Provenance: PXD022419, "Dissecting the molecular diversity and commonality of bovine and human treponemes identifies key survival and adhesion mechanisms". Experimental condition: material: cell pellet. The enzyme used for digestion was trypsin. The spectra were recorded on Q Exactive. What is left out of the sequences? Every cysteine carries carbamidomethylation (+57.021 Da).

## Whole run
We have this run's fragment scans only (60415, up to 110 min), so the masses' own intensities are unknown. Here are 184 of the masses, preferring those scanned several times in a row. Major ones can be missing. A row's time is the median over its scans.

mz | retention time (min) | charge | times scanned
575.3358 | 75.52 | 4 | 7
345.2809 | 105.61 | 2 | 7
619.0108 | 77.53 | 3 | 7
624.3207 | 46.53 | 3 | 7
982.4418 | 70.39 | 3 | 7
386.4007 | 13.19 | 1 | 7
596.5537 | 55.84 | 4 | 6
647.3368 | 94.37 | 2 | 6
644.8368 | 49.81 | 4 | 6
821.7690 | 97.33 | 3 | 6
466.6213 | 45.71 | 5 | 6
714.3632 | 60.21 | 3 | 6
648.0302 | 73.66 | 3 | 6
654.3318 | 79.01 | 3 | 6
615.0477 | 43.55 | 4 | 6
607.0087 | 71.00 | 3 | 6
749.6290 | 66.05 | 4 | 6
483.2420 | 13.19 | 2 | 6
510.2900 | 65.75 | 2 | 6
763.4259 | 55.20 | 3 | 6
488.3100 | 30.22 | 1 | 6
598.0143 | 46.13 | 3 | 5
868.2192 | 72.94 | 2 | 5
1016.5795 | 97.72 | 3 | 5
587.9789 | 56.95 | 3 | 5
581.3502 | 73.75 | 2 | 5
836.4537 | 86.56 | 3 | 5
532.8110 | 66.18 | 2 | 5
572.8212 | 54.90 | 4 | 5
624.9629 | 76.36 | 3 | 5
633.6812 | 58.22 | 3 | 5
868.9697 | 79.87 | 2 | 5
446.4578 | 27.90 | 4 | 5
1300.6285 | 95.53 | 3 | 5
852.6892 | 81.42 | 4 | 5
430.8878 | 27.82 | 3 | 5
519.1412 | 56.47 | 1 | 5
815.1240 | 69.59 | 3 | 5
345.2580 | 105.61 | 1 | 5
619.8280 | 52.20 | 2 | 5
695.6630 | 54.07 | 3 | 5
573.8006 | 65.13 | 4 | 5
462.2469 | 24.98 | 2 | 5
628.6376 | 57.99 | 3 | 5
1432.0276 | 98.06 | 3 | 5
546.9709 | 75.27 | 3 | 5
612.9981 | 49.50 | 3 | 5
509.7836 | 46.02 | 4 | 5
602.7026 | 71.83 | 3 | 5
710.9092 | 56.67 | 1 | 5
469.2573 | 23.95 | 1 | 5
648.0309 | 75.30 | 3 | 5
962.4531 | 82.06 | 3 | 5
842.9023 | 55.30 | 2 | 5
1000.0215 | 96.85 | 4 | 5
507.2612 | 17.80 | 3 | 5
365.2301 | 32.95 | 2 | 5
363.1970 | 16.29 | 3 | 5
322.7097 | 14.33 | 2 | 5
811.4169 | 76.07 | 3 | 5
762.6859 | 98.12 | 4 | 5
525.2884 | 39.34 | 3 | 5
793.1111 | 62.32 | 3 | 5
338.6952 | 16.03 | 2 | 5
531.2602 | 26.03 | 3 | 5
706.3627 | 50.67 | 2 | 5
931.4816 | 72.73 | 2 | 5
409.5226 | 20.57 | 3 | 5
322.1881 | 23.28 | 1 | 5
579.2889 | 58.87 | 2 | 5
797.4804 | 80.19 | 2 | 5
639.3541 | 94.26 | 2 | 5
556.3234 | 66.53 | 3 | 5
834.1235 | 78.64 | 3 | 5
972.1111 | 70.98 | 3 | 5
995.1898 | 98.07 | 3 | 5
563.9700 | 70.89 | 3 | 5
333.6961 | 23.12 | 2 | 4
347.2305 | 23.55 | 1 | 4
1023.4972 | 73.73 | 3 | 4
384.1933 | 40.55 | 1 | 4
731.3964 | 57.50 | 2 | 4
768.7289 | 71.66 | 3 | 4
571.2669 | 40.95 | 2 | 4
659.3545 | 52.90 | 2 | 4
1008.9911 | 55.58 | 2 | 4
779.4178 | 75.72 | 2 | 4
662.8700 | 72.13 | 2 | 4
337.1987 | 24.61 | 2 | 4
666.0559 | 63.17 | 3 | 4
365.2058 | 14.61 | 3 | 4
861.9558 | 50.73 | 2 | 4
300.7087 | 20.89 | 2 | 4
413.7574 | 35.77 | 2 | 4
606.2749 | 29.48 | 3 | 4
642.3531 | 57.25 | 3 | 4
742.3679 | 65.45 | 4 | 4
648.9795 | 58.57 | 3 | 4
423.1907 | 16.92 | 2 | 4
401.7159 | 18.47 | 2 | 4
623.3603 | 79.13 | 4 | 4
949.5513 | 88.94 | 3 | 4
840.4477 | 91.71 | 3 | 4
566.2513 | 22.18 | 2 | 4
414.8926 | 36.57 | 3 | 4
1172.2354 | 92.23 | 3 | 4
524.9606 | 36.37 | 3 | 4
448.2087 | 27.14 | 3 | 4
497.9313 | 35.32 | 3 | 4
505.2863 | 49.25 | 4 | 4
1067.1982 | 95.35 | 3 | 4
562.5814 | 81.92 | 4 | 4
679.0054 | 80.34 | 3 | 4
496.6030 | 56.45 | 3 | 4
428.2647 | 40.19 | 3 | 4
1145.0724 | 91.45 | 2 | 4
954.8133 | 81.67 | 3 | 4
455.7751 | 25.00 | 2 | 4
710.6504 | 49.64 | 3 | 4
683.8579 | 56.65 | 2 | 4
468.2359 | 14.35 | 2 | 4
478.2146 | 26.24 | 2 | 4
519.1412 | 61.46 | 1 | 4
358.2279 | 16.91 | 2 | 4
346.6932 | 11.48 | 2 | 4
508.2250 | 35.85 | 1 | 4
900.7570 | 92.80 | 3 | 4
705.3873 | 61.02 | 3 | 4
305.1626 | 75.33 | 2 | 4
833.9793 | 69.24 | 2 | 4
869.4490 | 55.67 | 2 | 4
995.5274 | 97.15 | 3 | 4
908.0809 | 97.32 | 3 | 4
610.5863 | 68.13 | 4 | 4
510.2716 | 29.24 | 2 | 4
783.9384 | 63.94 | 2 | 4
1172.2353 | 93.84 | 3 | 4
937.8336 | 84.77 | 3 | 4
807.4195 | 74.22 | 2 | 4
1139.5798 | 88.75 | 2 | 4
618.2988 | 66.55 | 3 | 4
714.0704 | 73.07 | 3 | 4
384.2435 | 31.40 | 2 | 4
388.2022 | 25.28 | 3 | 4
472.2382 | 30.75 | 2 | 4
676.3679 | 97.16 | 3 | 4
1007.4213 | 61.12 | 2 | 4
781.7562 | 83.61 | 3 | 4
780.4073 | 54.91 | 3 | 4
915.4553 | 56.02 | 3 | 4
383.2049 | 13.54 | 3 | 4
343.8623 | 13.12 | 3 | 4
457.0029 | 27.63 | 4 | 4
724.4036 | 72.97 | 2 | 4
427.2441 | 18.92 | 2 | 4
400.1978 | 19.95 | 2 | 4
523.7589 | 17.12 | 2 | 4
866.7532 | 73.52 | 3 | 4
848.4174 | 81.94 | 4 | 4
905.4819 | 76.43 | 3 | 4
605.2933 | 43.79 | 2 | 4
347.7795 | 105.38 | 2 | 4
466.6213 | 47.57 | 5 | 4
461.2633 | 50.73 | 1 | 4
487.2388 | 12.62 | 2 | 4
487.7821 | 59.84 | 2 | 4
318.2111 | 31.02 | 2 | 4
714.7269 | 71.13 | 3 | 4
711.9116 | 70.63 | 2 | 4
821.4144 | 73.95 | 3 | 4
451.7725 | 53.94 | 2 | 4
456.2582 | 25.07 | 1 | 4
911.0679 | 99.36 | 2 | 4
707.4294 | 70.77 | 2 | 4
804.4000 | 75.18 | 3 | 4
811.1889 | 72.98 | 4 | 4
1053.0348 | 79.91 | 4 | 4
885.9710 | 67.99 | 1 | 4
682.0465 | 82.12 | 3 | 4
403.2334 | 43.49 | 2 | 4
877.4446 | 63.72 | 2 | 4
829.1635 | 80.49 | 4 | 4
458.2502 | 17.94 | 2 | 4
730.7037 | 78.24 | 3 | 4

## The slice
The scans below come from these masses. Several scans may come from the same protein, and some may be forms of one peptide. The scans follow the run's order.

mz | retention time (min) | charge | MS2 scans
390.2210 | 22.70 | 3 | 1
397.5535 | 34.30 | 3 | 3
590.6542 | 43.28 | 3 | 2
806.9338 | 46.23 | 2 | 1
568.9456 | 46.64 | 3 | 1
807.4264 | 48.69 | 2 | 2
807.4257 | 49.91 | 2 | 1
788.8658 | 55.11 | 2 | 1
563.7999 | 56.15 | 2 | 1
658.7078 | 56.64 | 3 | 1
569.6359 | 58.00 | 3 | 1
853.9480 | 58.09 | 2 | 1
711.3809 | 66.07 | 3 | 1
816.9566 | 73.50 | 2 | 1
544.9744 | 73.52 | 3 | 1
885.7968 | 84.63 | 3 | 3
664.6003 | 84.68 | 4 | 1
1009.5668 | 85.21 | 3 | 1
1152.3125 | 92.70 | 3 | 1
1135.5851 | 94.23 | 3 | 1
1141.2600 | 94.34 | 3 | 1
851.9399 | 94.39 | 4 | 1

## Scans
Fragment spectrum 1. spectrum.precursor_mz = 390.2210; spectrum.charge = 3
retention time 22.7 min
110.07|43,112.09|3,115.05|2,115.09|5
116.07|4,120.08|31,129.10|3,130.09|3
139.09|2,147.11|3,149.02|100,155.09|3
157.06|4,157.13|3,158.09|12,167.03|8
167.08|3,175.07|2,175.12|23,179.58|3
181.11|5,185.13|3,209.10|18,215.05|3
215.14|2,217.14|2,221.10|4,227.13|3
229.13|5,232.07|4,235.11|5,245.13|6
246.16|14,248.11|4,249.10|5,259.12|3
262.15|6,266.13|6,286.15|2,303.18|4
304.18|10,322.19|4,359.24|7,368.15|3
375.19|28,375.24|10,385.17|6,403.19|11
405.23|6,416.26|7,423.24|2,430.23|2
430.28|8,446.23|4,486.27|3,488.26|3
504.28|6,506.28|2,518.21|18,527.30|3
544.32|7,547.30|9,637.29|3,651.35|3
Putative IDs:
* HALTTTNAIAR, 99%
Explained peaks:
  110.07 Imm-H
  175.12 y1
  209.10 b2
  246.16 y2
  158.09 y1-NH3
  304.18 b3-H2O
  430.28 y4
  544.32 y5
  359.24 y3
  405.23 b4-H2O
  181.11 a2
  229.13 y2-NH3
  322.19 b3
  112.09 Imm-R-NH3
  527.30 y5-NH3
  506.28 b5-H2O
  423.24 b4
Likely co-fragmented peptide: HQHDFEISR, 3+, precursor 390.19. Ions: y2 262.15, b2 266.13, y3 375.24, b3 403.19, y4 504.28, b4 518.21, y5 651.35

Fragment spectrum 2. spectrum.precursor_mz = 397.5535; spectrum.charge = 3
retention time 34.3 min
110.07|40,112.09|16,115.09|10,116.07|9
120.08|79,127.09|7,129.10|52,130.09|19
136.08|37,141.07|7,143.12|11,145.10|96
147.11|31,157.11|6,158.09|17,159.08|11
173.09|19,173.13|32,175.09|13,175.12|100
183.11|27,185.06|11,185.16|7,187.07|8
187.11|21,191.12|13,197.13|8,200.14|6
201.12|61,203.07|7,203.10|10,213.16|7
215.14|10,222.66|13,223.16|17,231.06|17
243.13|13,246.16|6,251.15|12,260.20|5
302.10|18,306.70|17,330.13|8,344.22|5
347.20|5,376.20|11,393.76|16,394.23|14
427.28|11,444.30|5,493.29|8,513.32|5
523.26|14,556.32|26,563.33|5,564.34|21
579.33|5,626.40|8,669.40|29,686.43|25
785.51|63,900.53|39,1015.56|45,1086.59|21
Putative IDs:
* TADDVLEIRR via the M+3 peak, 90%
Explained peaks:
  175.12 y1
  145.10 a2
  785.51 y6
  1015.56 y8
  900.53 y7
  669.40 y5-NH3
  556.32 y4-NH3
  686.43 y5
  1086.59 y9
  173.09 b2
  302.10 internal-ADD
  158.09 y1-NH3
  112.09 Imm-R-NH3
  222.66 y3^2+
  427.28 y3-NH3
  330.13 internal-DDV
  157.11 y1-H2O
  444.30 y3

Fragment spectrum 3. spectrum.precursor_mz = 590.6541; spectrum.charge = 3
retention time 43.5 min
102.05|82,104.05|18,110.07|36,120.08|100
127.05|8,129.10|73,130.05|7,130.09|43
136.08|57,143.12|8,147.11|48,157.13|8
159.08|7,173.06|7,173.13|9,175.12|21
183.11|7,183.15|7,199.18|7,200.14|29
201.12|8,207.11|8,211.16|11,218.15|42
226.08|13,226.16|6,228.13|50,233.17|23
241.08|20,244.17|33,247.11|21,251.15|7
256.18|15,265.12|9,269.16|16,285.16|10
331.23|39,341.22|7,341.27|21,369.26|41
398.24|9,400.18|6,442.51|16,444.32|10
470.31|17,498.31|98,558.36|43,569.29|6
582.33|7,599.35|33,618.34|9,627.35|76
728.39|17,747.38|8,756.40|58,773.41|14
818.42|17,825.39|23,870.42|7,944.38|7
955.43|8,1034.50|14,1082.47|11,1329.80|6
Putative IDs:
* RVLEEENGN[+0.9840]GINIIAK, 55%
* RVLEEEN[+0.9840]GNGINIIAK, 30%
Explained peaks for the leading candidate:
  498.31 b4
  627.35 b5
  129.10 y1-H2O
  756.40 b6
  147.11 y1
  130.09 y1-NH3
  558.36 y5
  218.15 y2
  369.26 b3
  331.23 y3
  599.35 a5
  200.14 y2-H2O
  341.27 a3
  470.31 a4
  256.18 b2
  1082.47 b10-NH3
  444.32 y4
  285.16 internal-GIN
  398.24 internal-GINI
  201.12 y2-NH3
  341.22 internal-INI
  400.18 internal-N[+0.9840]GIN

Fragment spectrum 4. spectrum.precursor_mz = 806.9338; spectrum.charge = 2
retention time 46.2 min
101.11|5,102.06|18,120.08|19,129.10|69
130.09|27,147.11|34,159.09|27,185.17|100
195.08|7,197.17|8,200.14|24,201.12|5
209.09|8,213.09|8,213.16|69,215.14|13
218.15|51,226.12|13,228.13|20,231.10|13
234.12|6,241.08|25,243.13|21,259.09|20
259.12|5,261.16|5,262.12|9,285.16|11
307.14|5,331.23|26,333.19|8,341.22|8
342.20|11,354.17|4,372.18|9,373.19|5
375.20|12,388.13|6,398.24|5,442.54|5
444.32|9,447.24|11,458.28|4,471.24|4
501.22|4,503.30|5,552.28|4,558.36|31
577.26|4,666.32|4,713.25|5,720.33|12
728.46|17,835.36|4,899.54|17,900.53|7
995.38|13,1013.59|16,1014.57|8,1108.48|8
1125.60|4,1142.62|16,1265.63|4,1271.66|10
Putative IDs:
* VLEEENGNGINIIAK, 99%
Explained peaks:
  185.17 a2
  213.16 b2
  129.10 y1-H2O
  218.15 y2
  147.11 y1
  558.36 y5
  130.09 y1-NH3
  331.23 y3
  241.08 internal-EE-H2O
  200.14 y2-H2O
  243.13 internal-LE
  228.13 internal-IN
  259.09 internal-EE
  102.06 Imm-E
  728.46 y7
  899.54 y9
  1142.62 y11
  1013.59 y10
  231.10 internal-EE-CO
  215.14 internal-LE-CO
  285.16 internal-NGI
  342.20 b3
  1271.66 y12
  444.32 y4
  372.18 internal-LEE
  341.22 internal-INI
  388.13 internal-EEE
  398.24 internal-GINI
  101.11 Imm-K
  201.12 y2-NH3
  354.17 internal-LEE-H2O
  501.22 internal-LEEE
  1125.60 y11-NH3
  471.24 b4

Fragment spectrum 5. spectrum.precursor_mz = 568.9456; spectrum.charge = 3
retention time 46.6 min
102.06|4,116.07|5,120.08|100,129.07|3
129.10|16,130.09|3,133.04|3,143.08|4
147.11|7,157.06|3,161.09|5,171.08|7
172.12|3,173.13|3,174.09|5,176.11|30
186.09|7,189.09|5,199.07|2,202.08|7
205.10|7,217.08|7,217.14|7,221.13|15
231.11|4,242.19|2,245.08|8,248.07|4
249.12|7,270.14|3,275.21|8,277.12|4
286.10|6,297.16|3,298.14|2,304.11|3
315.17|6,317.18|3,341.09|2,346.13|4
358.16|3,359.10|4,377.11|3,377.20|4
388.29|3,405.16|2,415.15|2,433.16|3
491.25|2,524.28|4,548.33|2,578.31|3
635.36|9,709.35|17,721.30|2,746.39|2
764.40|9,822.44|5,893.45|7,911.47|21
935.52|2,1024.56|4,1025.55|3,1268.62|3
Putative IDs:
* FTSTDELFESCIKK, 99%
Explained peaks:
  120.08 Imm-F
  911.47 y7
  129.10 y1-H2O
  221.13 a2
  764.40 y6
  635.36 y5
  275.21 y2
  245.08 internal-DE
  171.08 internal-TS-H2O
  249.12 b2
  217.08 internal-TD
  147.11 y1
  893.45 y7-H2O
  286.10 internal-STD-H2O
  161.09 internal-TS-CO
  189.09 internal-TS
  248.07 internal-SC
  346.13 internal-TDE
  1024.56 y8
  231.11 b2-H2O
  102.06 Imm-E
  277.12 internal-FE
  359.10 internal-ESC-H2O
  433.16 internal-STDE
  130.09 y1-NH3
  1268.62 y10
  304.11 internal-STD
  358.16 internal-DEL
  377.11 internal-ESC
  133.04 Imm-C(cam)
  388.29 y3
  242.19 internal-IK
  548.33 y4
  746.39 y6-H2O
  405.16 internal-TSTD
  199.07 internal-TD-H2O
Likely co-fragmented peptide: NSLIGQFTEK, 2+, precursor 568.80. Ions: b2 202.08, b3 315.17, y3 377.20, y4 524.28, y6 709.35, y7 822.44, y8 935.52

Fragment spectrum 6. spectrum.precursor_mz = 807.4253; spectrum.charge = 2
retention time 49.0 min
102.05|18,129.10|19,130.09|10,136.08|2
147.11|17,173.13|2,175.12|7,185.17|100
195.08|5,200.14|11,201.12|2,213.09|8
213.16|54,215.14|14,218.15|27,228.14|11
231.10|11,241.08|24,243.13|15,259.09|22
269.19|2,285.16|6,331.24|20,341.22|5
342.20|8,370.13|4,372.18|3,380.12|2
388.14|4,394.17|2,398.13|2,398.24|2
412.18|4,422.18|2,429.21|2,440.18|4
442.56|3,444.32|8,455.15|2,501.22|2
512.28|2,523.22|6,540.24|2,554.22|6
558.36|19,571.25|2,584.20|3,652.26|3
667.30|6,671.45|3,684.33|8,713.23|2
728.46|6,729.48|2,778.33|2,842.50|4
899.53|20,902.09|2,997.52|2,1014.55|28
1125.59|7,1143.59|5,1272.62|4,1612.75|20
Compared with scan 4, the neutral mass is about 0.98 Da heavier. The peaks in common include that scan's b3, y1, y2, y3, y4, y5, y7 and y9. Shifted by that mass: that scan's y10 to 1014.55, y11 to 1143.59, y12 to 1272.62.
Putative IDs:
* VLEEEN[+0.9840]GNGINIIAK, 99%
Explained peaks:
  185.17 a2
  213.16 b2
  1014.55 y10
  218.15 y2
  241.08 internal-EE-H2O
  259.09 internal-EE
  331.24 y3
  899.53 y9
  558.36 y5
  129.10 y1-H2O
  102.05 Imm-E
  147.11 y1
  243.13 internal-LE
  215.14 internal-LE-CO
  231.10 internal-EE-CO
  200.14 y2-H2O
  228.14 internal-IN
  130.09 y1-NH3
  342.20 b3
  444.32 y4
  1125.59 y11-H2O
  728.46 y7
  285.16 internal-NGI
  341.22 internal-INI
  1143.59 y11
  370.13 internal-EEE-H2O
  1272.62 y12
  388.14 internal-EEE
  842.50 y8
  372.18 internal-LEE
  671.45 y6
  398.24 internal-GINI
  201.12 y2-NH3
  997.52 y10-NH3
  501.22 internal-LEEE

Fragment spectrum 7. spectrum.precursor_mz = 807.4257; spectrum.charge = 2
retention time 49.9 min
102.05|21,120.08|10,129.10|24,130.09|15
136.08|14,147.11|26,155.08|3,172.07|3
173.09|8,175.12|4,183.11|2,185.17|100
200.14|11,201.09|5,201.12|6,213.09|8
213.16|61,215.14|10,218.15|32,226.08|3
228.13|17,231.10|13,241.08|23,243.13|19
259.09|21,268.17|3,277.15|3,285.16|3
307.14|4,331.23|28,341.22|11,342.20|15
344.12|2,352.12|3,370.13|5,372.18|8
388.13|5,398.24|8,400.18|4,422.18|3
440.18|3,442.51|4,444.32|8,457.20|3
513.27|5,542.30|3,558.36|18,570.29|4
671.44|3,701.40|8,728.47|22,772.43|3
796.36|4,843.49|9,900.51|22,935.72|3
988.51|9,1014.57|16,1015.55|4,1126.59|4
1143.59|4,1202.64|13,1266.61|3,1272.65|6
Same precursor as scan 6. A modification may sit on another residue here, which would move the fragments between the two sites. Recurring here: scan 6's y2, y3, y4, y5, y6, y7, y10 and y11.
Putative IDs:
* VLEEENGN[+0.9840]GINIIAK, 99%
Explained peaks:
  185.17 a2
  213.16 b2
  218.15 y2
  331.23 y3
  147.11 y1
  129.10 y1-H2O
  241.08 internal-EE-H2O
  900.51 y9
  728.47 y7
  102.05 Imm-E
  259.09 internal-EE
  243.13 internal-LE
  558.36 y5
  228.13 internal-IN
  1014.57 y10
  342.20 b3
  130.09 y1-NH3
  231.10 internal-EE-CO
  200.14 y2-H2O
  341.22 internal-INI
  215.14 internal-LE-CO
  843.49 y8
  444.32 y4
  398.24 internal-GINI
  372.18 internal-LEE
  201.12 y2-NH3
  1272.65 y12
  370.13 internal-EEE-H2O
  388.13 internal-EEE
  400.18 internal-N[+0.9840]GIN
  1126.59 y11-NH3
  1143.59 y11
  285.16 internal-GIN
  172.07 internal-NG
  671.44 y6
  344.12 internal-NGN[+0.9840]G

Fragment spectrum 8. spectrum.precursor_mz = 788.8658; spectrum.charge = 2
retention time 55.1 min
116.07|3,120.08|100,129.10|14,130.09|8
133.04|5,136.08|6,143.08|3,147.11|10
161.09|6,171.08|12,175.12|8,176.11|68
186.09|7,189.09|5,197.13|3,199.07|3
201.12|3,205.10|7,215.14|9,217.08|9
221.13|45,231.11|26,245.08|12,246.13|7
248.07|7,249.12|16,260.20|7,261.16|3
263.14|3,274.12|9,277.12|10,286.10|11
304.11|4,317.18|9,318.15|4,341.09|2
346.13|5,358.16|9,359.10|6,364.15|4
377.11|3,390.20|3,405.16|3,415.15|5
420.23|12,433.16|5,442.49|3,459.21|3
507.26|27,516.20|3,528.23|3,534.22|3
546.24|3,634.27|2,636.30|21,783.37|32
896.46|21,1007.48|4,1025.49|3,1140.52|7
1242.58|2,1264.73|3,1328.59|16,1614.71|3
Compared with scan 5, the neutral mass is about 128.10 Da lighter. The peaks in common include that scan's b2 and y1. Shifted by that mass: that scan's y3 to 260.20 (y2 here), y4 to 420.23 (y3 here), y5 to 507.26 (y4 here), y6 to 636.30 (y5 here), y7 to 783.37 (y6 here).
Putative IDs:
* FTSTDELFESCIK, 99%
Explained peaks:
  120.08 Imm-F
  221.13 a2
  783.37 y6
  507.26 y4
  231.11 b2-H2O
  636.30 y5
  896.46 y7
  249.12 b2
  129.10 y1-H2O
  245.08 internal-DE
  420.23 y3
  171.08 internal-TS-H2O
  286.10 internal-STD-H2O
  147.11 y1
  277.12 internal-FE
  217.08 internal-TD
  358.16 internal-DEL
  130.09 y1-NH3
  1140.52 y9
  248.07 internal-SC
  260.20 y2
  161.09 internal-TS-CO
  359.10 internal-ESC-H2O
  433.16 internal-STDE
  346.13 internal-TDE
  189.09 internal-TS
  133.04 Imm-C(cam)
  364.15 internal-FES
  304.11 internal-STD
  1007.48 y8-H2O
  318.15 b3-H2O
  261.16 internal-LF
  199.07 internal-TD-H2O
  390.20 internal-ELF
  377.11 internal-ESC
  534.22 b5-H2O
  405.16 internal-TSTD

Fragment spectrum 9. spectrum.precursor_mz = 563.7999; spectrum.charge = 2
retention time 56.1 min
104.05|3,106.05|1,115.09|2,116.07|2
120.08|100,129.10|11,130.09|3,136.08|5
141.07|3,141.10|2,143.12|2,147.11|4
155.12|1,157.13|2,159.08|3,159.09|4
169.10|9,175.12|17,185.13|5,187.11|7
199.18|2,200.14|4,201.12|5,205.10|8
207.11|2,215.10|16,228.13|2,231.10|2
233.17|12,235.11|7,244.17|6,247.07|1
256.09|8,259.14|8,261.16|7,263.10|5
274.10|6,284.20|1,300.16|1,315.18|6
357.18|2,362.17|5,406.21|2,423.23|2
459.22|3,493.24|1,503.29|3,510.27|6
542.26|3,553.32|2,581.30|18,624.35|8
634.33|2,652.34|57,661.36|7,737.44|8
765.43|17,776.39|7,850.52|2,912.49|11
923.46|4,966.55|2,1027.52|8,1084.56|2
Putative IDs:
* VDFIAASFTR, 99%
Explained peaks:
  120.08 Imm-F
  652.34 y6
  581.30 y5
  765.43 y7
  175.12 y1
  215.10 b2
  233.17 internal-FI-CO
  912.49 y8
  1027.52 y9
  259.14 y2-NH3
  187.11 a2
  261.16 internal-FI
  235.11 internal-SF
  510.27 y4
  362.17 b3
  185.13 internal-IA
  263.10 internal-DF
  141.07 internal-AS-H2O
  159.08 internal-AS
  423.23 y3
  207.11 internal-SF-CO
  406.21 y3-NH3
  157.13 internal-IA-CO
  634.33 y6-H2O
  493.24 y4-NH3

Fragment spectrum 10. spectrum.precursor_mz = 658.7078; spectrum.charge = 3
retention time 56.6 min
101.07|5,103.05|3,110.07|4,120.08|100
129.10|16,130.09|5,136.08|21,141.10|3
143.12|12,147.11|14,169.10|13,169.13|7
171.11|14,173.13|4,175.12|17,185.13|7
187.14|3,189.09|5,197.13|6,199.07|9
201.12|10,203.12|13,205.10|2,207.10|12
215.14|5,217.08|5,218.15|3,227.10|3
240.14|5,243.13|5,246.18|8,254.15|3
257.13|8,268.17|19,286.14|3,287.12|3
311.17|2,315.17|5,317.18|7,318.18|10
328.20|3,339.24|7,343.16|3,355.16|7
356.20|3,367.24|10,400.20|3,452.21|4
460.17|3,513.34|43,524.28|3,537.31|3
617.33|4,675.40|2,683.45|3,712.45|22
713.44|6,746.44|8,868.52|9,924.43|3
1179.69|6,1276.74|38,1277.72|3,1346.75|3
Putative IDs:
* GDLGIEIPPEQIPLAQKR, 60%
Explained peaks:
  1276.74 y11
  712.45 y6
  175.12 y1
  1179.69 y10
  101.07 Imm-Q
  315.17 a4
  286.14 b3
  343.16 b4

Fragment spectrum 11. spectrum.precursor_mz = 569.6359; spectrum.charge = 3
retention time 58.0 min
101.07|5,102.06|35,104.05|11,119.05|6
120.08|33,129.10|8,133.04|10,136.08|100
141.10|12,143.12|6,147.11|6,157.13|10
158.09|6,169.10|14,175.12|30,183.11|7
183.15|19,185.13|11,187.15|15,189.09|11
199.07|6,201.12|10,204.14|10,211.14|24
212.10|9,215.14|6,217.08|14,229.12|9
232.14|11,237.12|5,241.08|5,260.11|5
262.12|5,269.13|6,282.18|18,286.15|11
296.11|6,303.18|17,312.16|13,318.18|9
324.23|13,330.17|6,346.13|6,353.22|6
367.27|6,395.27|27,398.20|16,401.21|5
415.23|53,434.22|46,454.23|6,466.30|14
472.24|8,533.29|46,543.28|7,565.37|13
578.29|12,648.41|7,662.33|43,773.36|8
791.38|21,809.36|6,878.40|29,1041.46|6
Putative IDs:
* APIIAVTYSEEVMQR, 99%
Explained peaks:
  136.08 Imm-Y
  533.29 y4
  434.22 y3
  662.33 y5
  102.06 Imm-E
  175.12 y1
  878.40 y7
  395.27 b4
  211.14 internal-PI
  791.38 y6
  183.15 internal-PI-CO
  282.18 b3
  303.18 y2
  466.30 b5
  217.08 internal-SE
  169.10 b2
  324.23 internal-PII
  565.37 b6
  141.10 a2
  189.09 internal-SE-CO
  185.13 internal-IA
  286.15 y2-NH3
  104.05 Imm-M
  201.12 internal-VT
  157.13 internal-IA-CO
  229.12 internal-EV
  773.36 y6-H2O
  648.41 b7-H2O
  183.11 internal-VT-H2O
  367.27 a4
  158.09 y1-NH3
  199.07 internal-SE-H2O
  346.13 internal-SEE
  101.07 Imm-Q
  260.11 internal-MQ

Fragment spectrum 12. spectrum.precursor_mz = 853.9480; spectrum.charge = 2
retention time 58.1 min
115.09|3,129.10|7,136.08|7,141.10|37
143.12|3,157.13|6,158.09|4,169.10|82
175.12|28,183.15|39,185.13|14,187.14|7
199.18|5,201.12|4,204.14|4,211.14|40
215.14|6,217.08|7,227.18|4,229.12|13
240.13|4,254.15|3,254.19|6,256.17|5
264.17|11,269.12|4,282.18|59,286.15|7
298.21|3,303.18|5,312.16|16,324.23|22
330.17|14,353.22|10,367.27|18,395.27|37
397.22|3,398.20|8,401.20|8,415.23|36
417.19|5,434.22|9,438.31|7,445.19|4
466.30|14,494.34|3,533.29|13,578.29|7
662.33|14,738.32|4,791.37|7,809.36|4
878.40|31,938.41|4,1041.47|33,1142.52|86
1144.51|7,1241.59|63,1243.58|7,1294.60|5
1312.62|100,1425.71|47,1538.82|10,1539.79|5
Same neutral mass as scan 11, in a different charge state and at about the same time. The peaks in common include scan 11's b5, y1, y2, y3, y4, y5, y6 and y7.
Putative IDs:
* APIIAVTYSEEVMQR, 99%
Explained peaks:
  1312.62 y11
  1142.52 y9
  169.10 b2
  1241.59 y10
  282.18 b3
  1425.71 y12
  211.14 internal-PI
  183.15 internal-PI-CO
  141.10 a2
  395.27 b4
  1041.47 y8
  878.40 y7
  175.12 y1
  324.23 internal-PII
  367.27 a4
  466.30 b5
  185.13 internal-IA
  662.33 y5
  533.29 y4
  229.12 internal-EV
  264.17 b3-H2O
  434.22 y3
  136.08 Imm-Y
  286.15 y2-NH3
  438.31 a5
  217.08 internal-SE
  791.37 y6
  157.13 internal-IA-CO
  254.19 a3
  199.18 internal-II-CO
  417.19 y3-NH3
  303.18 y2
  1294.60 y11-H2O
  201.12 internal-VT
  158.09 y1-NH3
  445.19 internal-SEEV
  227.18 internal-II
  298.21 internal-IIA
  494.34 internal-PIIAV

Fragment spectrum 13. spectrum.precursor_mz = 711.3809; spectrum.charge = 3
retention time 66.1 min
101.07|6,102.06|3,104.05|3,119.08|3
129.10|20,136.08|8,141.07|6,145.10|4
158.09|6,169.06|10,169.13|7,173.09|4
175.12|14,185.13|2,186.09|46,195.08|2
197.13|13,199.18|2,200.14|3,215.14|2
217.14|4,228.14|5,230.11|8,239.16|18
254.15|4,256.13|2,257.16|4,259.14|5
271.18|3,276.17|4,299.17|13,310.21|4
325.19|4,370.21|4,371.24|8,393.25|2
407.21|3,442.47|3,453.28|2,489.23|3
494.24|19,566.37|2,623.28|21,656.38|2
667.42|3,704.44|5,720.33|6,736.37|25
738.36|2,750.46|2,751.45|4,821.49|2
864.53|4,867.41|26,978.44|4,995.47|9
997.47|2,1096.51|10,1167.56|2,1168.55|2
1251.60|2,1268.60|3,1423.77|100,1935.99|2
Putative IDs:
* ANIAGKPVITATQMLESMTR, 99%
Explained peaks:
  186.09 b2
  867.41 y7
  736.37 y6
  623.28 y5
  494.24 y4
  175.12 y1
  197.13 internal-PV
  299.17 b3
  1096.51 y9
  169.06 b2-NH3
  995.47 y8
  230.11 internal-TQ
  169.13 internal-PV-CO
  101.07 Imm-Q
  158.09 a2
  259.14 y2-NH3
  228.14 internal-NI
  751.45 b8
  370.21 b4
  276.17 y2
  978.44 y8-NH3
  864.53 b9
  310.21 internal-PVI
  145.10 internal-TA-CO
  173.09 internal-TA
  257.16 internal-AGK
  489.23 y8-H2O^2+
  200.14 internal-NI-CO
  1268.60 y11
  102.06 Imm-E
  104.05 Imm-M
  271.18 a3
  407.21 y3
  1167.56 y10
  215.14 internal-IT
  185.13 internal-IA

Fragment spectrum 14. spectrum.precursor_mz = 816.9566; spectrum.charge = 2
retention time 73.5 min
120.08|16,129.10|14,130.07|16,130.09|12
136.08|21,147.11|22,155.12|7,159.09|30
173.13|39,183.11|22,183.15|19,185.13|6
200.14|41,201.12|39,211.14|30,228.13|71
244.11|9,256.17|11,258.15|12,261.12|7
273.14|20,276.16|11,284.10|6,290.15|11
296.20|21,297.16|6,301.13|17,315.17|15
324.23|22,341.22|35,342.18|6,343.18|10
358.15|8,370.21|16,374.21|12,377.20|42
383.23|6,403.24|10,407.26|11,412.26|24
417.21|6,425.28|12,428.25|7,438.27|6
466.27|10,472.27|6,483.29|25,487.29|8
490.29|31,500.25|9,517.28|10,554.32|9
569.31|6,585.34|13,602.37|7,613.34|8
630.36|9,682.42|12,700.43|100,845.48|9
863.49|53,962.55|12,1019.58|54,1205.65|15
Putative IDs:
* LSLNWGVYPLLTEK, 99%
Explained peaks:
  700.43 y6
  228.13 internal-LN
  1019.58 y9
  863.49 y7
  377.20 y3
  200.14 internal-LN-CO
  173.13 a2
  201.12 b2
  490.29 y4
  211.14 internal-PL
  159.09 Imm-W
  183.11 b2-H2O
  147.11 y1
  324.23 internal-PLL
  136.08 Imm-Y
  296.20 b3-H2O
  273.14 internal-NW-CO
  183.15 internal-PL-CO
  301.13 internal-NW
  315.17 internal-SLN
  1205.65 y10
  129.10 y1-H2O
  374.21 internal-YPL
  258.15 y2-H2O
  425.28 internal-PLLT
  130.09 y1-NH3
  962.55 y8
  682.42 y6-H2O
  276.16 y2
  343.18 internal-WGV
  554.32 internal-PLLTE
  845.48 y7-H2O
  244.11 internal-WG
  487.29 internal-YPLL
  358.15 internal-NWG
  261.12 internal-YP
  428.25 b4
  417.21 internal-GVYP
  297.16 internal-SLN-H2O

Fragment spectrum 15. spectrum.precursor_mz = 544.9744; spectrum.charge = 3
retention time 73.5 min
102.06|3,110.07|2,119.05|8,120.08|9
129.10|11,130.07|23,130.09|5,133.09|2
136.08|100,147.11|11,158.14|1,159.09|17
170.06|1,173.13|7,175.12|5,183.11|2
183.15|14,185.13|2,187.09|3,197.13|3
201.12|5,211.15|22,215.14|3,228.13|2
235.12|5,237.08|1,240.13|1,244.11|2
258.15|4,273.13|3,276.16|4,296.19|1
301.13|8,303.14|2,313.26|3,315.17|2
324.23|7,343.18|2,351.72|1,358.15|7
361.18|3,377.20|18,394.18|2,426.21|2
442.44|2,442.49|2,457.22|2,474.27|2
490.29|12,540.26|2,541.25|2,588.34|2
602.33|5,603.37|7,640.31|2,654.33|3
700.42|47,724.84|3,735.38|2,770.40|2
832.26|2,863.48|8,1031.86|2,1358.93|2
The same neutral mass as scan 14, in a different charge state and at about the same time. Recurring here: that scan's b2, y1, y2, y3, y4, y6 and y7.
Putative IDs:
* LSLNWGVYPLLTEK, 99%
Explained peaks:
  136.08 Imm-Y
  700.42 y6
  130.07 y2-NH3^2+
  211.15 internal-PL
  377.20 y3
  159.09 Imm-W
  183.15 internal-PL-CO
  490.29 y4
  129.10 y1-H2O
  147.11 y1
  863.48 y7
  301.13 internal-NW
  173.13 a2
  603.37 y5
  324.23 internal-PLL
  358.15 internal-NWG
  201.12 b2
  130.09 y1-NH3
  258.15 y2-H2O
  276.16 y2
  197.13 internal-LT-H2O
  102.06 Imm-E
  654.33 b6-NH3
  273.13 internal-NW-CO
  215.14 internal-LT
  315.17 internal-SLN
  244.11 internal-WG
  457.22 internal-NWGV
  228.13 internal-LN
  183.11 b2-H2O
  343.18 internal-WGV
  296.19 b3-H2O

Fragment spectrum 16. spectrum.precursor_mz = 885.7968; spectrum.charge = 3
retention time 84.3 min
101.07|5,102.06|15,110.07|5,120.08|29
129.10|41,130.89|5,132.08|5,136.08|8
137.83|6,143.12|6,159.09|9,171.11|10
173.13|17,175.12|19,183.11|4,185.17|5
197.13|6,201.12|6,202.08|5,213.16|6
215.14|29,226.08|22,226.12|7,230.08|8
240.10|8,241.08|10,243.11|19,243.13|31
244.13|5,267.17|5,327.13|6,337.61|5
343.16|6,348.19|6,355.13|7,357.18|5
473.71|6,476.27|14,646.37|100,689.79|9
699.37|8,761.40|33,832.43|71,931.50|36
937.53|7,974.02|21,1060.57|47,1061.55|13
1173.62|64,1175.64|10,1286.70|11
Putative IDs:
* IENQEGLDNIDKILEVADGIMVAR, 90%
Explained peaks:
  646.37 y6
  832.43 y8
  1173.62 y11
  1060.57 y10
  931.50 y9
  761.40 y7
  243.13 b2
  215.14 a2
  243.11 internal-NQ
  175.12 y1
  102.06 Imm-E
  476.27 y4
  1286.70 y12
  171.11 internal-GL
  230.08 internal-DN
  343.16 internal-LDN
  143.12 internal-GL-CO
  357.18 b3
  244.13 internal-DK
  202.08 internal-DN-CO
  101.07 Imm-Q

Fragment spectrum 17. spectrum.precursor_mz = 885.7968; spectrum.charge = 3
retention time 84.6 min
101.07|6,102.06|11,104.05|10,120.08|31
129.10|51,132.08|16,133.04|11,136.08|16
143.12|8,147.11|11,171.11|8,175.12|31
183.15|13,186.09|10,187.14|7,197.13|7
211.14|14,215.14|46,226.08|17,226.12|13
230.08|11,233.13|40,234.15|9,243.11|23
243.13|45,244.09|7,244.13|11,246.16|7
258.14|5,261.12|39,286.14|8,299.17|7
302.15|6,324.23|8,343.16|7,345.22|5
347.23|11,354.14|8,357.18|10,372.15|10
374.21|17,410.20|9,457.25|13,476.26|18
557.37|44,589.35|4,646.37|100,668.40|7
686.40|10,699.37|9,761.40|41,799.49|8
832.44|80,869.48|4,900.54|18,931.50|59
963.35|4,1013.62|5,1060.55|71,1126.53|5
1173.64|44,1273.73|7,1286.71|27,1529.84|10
The same precursor as scan 16 and at about the same time. Recurring here: scan 16's y4, y6, y7, y8, y9, y10, y11 and y12.
Putative IDs:
* IENQEGLDNIDKILEVADGIMVAR, 99%
Explained peaks:
  646.37 y6
  832.44 y8
  1060.55 y10
  931.50 y9
  215.14 a2
  243.13 b2
  1173.64 y11
  761.40 y7
  175.12 y1
  1286.71 y12
  243.11 internal-NQ
  476.26 y4
  226.08 internal-EN-H2O
  457.25 y9-H2O^2+
  102.06 Imm-E
  230.08 internal-DN
  244.13 internal-DK
  372.15 internal-ENQ
  1529.84 y14
  357.18 b3
  104.05 Imm-M
  171.11 internal-GL
  354.14 internal-ENQ-H2O
  286.14 internal-GLD
  143.12 internal-GL-CO
  244.09 internal-EN
  343.16 internal-LDN
  246.16 y2
  101.07 Imm-Q
  302.15 internal-GIM
  345.22 y3
  1126.53 b10
  589.35 y5

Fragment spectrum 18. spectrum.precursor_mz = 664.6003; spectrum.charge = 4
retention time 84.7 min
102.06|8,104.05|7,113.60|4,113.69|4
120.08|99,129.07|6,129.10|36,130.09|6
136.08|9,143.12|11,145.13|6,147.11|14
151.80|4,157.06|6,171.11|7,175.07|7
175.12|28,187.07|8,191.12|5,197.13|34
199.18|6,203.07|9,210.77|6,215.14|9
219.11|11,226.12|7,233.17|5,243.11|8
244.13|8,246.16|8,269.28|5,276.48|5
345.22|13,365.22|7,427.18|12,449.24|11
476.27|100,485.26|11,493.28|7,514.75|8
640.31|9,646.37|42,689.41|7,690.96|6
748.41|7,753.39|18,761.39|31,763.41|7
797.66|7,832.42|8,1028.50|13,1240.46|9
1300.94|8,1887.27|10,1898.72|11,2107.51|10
The same neutral mass as scan 16, at another charge and at about the same time. Shared peaks include that scan's y1, y4, y6 and y7.
Putative IDs:
* IENQEGLDNIDKILEVADGIMVAR, 90%
Explained peaks:
  476.27 y4
  646.37 y6
  761.39 y7
  175.12 y1
  345.22 y3
  215.14 a2
  246.16 y2
  102.06 Imm-E
  104.05 Imm-M

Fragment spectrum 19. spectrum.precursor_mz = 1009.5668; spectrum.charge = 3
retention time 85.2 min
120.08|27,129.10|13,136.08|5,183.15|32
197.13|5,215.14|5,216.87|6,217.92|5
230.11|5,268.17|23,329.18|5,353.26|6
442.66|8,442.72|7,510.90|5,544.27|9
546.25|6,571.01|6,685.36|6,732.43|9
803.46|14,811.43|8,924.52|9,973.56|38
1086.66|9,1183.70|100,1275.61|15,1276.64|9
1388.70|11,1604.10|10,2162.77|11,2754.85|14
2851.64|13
Putative IDs:
* AKDAGFLTDGDLAILTAGIPIGLAGSTNILK, 90%
Explained peaks:
  1183.70 y12
  973.56 y10
  120.08 Imm-F
  268.17 internal-GIP
  1275.61 b13
  803.46 y8
  129.10 y1-H2O
  1388.70 b14
  732.43 y7
  1086.66 y11
  685.36 b7-H2O
  546.25 b11^2+
  230.11 internal-TAG
  197.13 internal-LT-H2O
  215.14 internal-LT

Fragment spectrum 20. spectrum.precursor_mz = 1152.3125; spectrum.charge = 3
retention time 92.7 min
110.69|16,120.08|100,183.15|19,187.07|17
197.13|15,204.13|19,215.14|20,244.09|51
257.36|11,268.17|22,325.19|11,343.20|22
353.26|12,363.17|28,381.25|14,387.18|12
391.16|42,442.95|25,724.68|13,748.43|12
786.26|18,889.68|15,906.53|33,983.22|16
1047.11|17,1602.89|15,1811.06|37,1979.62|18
Putative IDs:
* DAGFLTDGDLAILTAGIPIGLAGSTNILKIETVGK, 60%
Explained peaks:
  120.08 Imm-F
  244.09 b3
  391.16 b4
  1811.06 y18
  363.17 a4
  268.17 internal-GIP
  343.20 internal-LTAG
  215.14 internal-LT
  204.13 y2
  187.07 b2
  197.13 internal-LT-H2O
  381.25 internal-GIPI

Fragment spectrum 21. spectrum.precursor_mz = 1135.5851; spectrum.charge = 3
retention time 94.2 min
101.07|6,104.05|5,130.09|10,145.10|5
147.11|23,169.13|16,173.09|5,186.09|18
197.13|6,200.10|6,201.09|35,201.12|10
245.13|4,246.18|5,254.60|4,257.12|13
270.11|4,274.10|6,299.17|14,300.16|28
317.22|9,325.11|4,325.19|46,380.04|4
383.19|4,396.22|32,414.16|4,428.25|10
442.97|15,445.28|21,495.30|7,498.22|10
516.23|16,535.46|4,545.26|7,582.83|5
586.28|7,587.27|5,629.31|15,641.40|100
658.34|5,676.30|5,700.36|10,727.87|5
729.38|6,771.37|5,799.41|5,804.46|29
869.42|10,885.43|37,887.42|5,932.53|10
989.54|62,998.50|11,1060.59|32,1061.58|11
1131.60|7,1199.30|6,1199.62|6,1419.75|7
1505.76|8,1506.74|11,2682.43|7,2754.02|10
Putative IDs:
* AEVTDIANAILDGTSAIMLSGETAAGQYPVQAVK, 99%
Explained peaks:
  641.40 y6
  989.54 y9
  325.19 internal-PVQ
  885.43 b9
  201.09 b2
  1060.59 y10
  396.22 internal-PVQA
  804.46 y7
  300.16 b3
  147.11 y1
  445.28 y4
  186.09 internal-AN
  516.23 b5
  169.13 internal-PV-CO
  629.31 b6
  299.17 internal-IAN
  257.12 internal-ANA
  998.50 b10
  428.25 y4-NH3
  700.36 b7
  932.53 y8
  201.12 internal-VT
  498.22 b5-H2O
  130.09 y1-NH3
  317.22 y3
  1505.76 y15
  495.30 internal-PVQAV
  274.10 internal-DGT
  101.07 Imm-Q
  197.13 internal-PV
  200.10 internal-QA
  246.18 y2
  104.05 Imm-M
  173.09 a2
  245.13 internal-IM
  383.19 b4-H2O

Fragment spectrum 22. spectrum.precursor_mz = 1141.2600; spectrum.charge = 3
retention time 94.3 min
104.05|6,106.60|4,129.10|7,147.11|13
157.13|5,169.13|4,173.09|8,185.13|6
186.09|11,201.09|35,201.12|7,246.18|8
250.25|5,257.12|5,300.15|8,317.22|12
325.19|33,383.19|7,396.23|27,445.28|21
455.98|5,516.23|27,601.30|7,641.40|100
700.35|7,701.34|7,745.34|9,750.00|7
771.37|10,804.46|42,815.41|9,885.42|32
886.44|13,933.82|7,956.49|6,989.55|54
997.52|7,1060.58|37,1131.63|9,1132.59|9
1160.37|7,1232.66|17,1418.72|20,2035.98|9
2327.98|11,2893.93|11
Putative IDs:
* AEVTDIANAILDGTSAIM[+15.9949]LSGETAAGQYPVQAVK via the M+1 peak, 90%
Explained peaks:
  641.40 y6
  989.55 y9
  804.46 y7
  1060.58 y10
  201.09 b2
  325.19 internal-PVQ
  885.42 b9
  396.23 internal-PVQA
  516.23 b5
  445.28 y4
  1418.72 y14
  1232.66 y12
  147.11 y1
  317.22 y3
  186.09 internal-AN
  1131.63 y11
  300.15 b3
  173.09 a2
  246.18 y2
  201.12 internal-VT
  701.34 y14-NH3^2+
  700.35 b7
  129.10 y1-H2O
  383.19 b4-H2O
  104.05 Imm-M
  185.13 internal-IA
  257.12 internal-ANA
  157.13 internal-IA-CO

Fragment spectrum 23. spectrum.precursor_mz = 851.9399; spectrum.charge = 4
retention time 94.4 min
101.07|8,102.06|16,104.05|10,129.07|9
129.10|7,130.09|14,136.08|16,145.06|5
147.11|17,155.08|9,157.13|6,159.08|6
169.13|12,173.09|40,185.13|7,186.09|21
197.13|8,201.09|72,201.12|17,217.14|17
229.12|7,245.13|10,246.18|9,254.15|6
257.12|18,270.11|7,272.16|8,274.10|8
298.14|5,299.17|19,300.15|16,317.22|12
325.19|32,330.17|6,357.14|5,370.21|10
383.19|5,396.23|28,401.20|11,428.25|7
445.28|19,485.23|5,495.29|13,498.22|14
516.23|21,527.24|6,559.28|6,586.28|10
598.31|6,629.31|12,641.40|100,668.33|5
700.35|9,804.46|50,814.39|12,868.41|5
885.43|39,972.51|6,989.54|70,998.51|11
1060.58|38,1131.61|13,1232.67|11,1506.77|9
Same neutral mass as scan 21, at another charge and at about the same time. Shared peaks include that scan's y1, y2, y3, y4, y6, y7, y9 and y10.
Putative IDs:
* AEVTDIANAILDGTSAIMLSGETAAGQYPVQAVK, 99%
Explained peaks:
  641.40 y6
  201.09 b2
  989.54 y9
  804.46 y7
  173.09 a2
  885.43 b9
  1060.58 y10
  325.19 internal-PVQ
  396.23 internal-PVQA
  516.23 b5
  186.09 internal-AN
  445.28 y4
  299.17 internal-IAN
  257.12 internal-ANA
  201.12 internal-VT
  147.11 y1
  217.14 internal-IM-CO
  102.06 Imm-E
  300.15 b3
  136.08 Imm-Y
  498.22 b5-H2O
  130.09 y1-NH3
  1131.61 y11
  495.29 internal-PVQAV
  169.13 internal-PV-CO
  814.39 b8
  629.31 b6
  317.22 y3
  998.51 b10
  401.20 b4
  1232.67 y12
  245.13 internal-IM
  104.05 Imm-M
  370.21 internal-IANA
  700.35 b7
  129.07 internal-AG
  246.18 y2
  274.10 internal-DGT
  272.16 a3
  101.07 Imm-Q
  197.13 internal-PV
  185.13 internal-IA
  428.25 y4-NH3
  129.10 y1-H2O
  229.12 internal-EV
  972.51 y9-NH3
  159.08 internal-GT
  330.17 internal-EVT
  157.13 internal-IA-CO
  868.41 b9-NH3
  383.19 b4-H2O
  145.06 internal-SG

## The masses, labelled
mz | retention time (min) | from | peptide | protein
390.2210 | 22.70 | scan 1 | HALTTTNAIAR | pyk
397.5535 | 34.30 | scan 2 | TADDVLEIRR via the M+3 peak | pyk
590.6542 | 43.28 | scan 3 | RVLEEENGN[+0.9840]GINIIAK (uncertain) | pyk
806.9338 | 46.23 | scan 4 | VLEEENGNGINIIAK | pyk
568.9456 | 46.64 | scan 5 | FTSTDELFESCIKK | pyk
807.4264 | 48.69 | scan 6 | VLEEEN[+0.9840]GNGINIIAK | pyk
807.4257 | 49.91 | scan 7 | VLEEENGN[+0.9840]GINIIAK | pyk
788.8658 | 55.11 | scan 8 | FTSTDELFESCIK | pyk
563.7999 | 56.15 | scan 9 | VDFIAASFTR | pyk
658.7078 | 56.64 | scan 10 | GDLGIEIPPEQIPLAQKR (uncertain) | pyk, if the peptide is right
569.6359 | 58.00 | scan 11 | APIIAVTYSEEVMQR | pyk
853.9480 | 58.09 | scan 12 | APIIAVTYSEEVMQR | pyk
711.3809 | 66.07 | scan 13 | ANIAGKPVITATQMLESMTR | pyk
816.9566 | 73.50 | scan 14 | LSLNWGVYPLLTEK | pyk
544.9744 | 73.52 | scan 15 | LSLNWGVYPLLTEK | pyk
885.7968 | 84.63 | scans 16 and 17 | IENQEGLDNIDKILEVADGIMVAR | pyk
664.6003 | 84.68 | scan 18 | IENQEGLDNIDKILEVADGIMVAR | pyk
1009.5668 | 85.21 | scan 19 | AKDAGFLTDGDLAILTAGIPIGLAGSTNILK | pyk
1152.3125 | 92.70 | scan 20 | DAGFLTDGDLAILTAGIPIGLAGSTNILKIETVGK (uncertain) | pyk, if the peptide is right
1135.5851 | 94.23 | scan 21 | AEVTDIANAILDGTSAIMLSGETAAGQYPVQAVK | pyk
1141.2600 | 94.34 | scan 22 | AEVTDIANAILDGTSAIM[+15.9949]LSGETAAGQYPVQAVK via the M+1 peak | pyk
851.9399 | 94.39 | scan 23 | AEVTDIANAILDGTSAIMLSGETAAGQYPVQAVK | pyk

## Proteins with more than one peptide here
- Scans 1, 2, 3, 4, 5, 6, 7, 8, 9, 11, 12, 13, 14, 15, 16, 17, 18, 19, 21, 22 and 23: 13 peptides of Pyruvate kinase (pyk, A0AAE6M8U2, Treponema phagedenis). These scans cover residues 185-243, 266-285, 292-325, 351-361 and 395-468 of its 586 residues. Scans 10 and 20 may belong here too.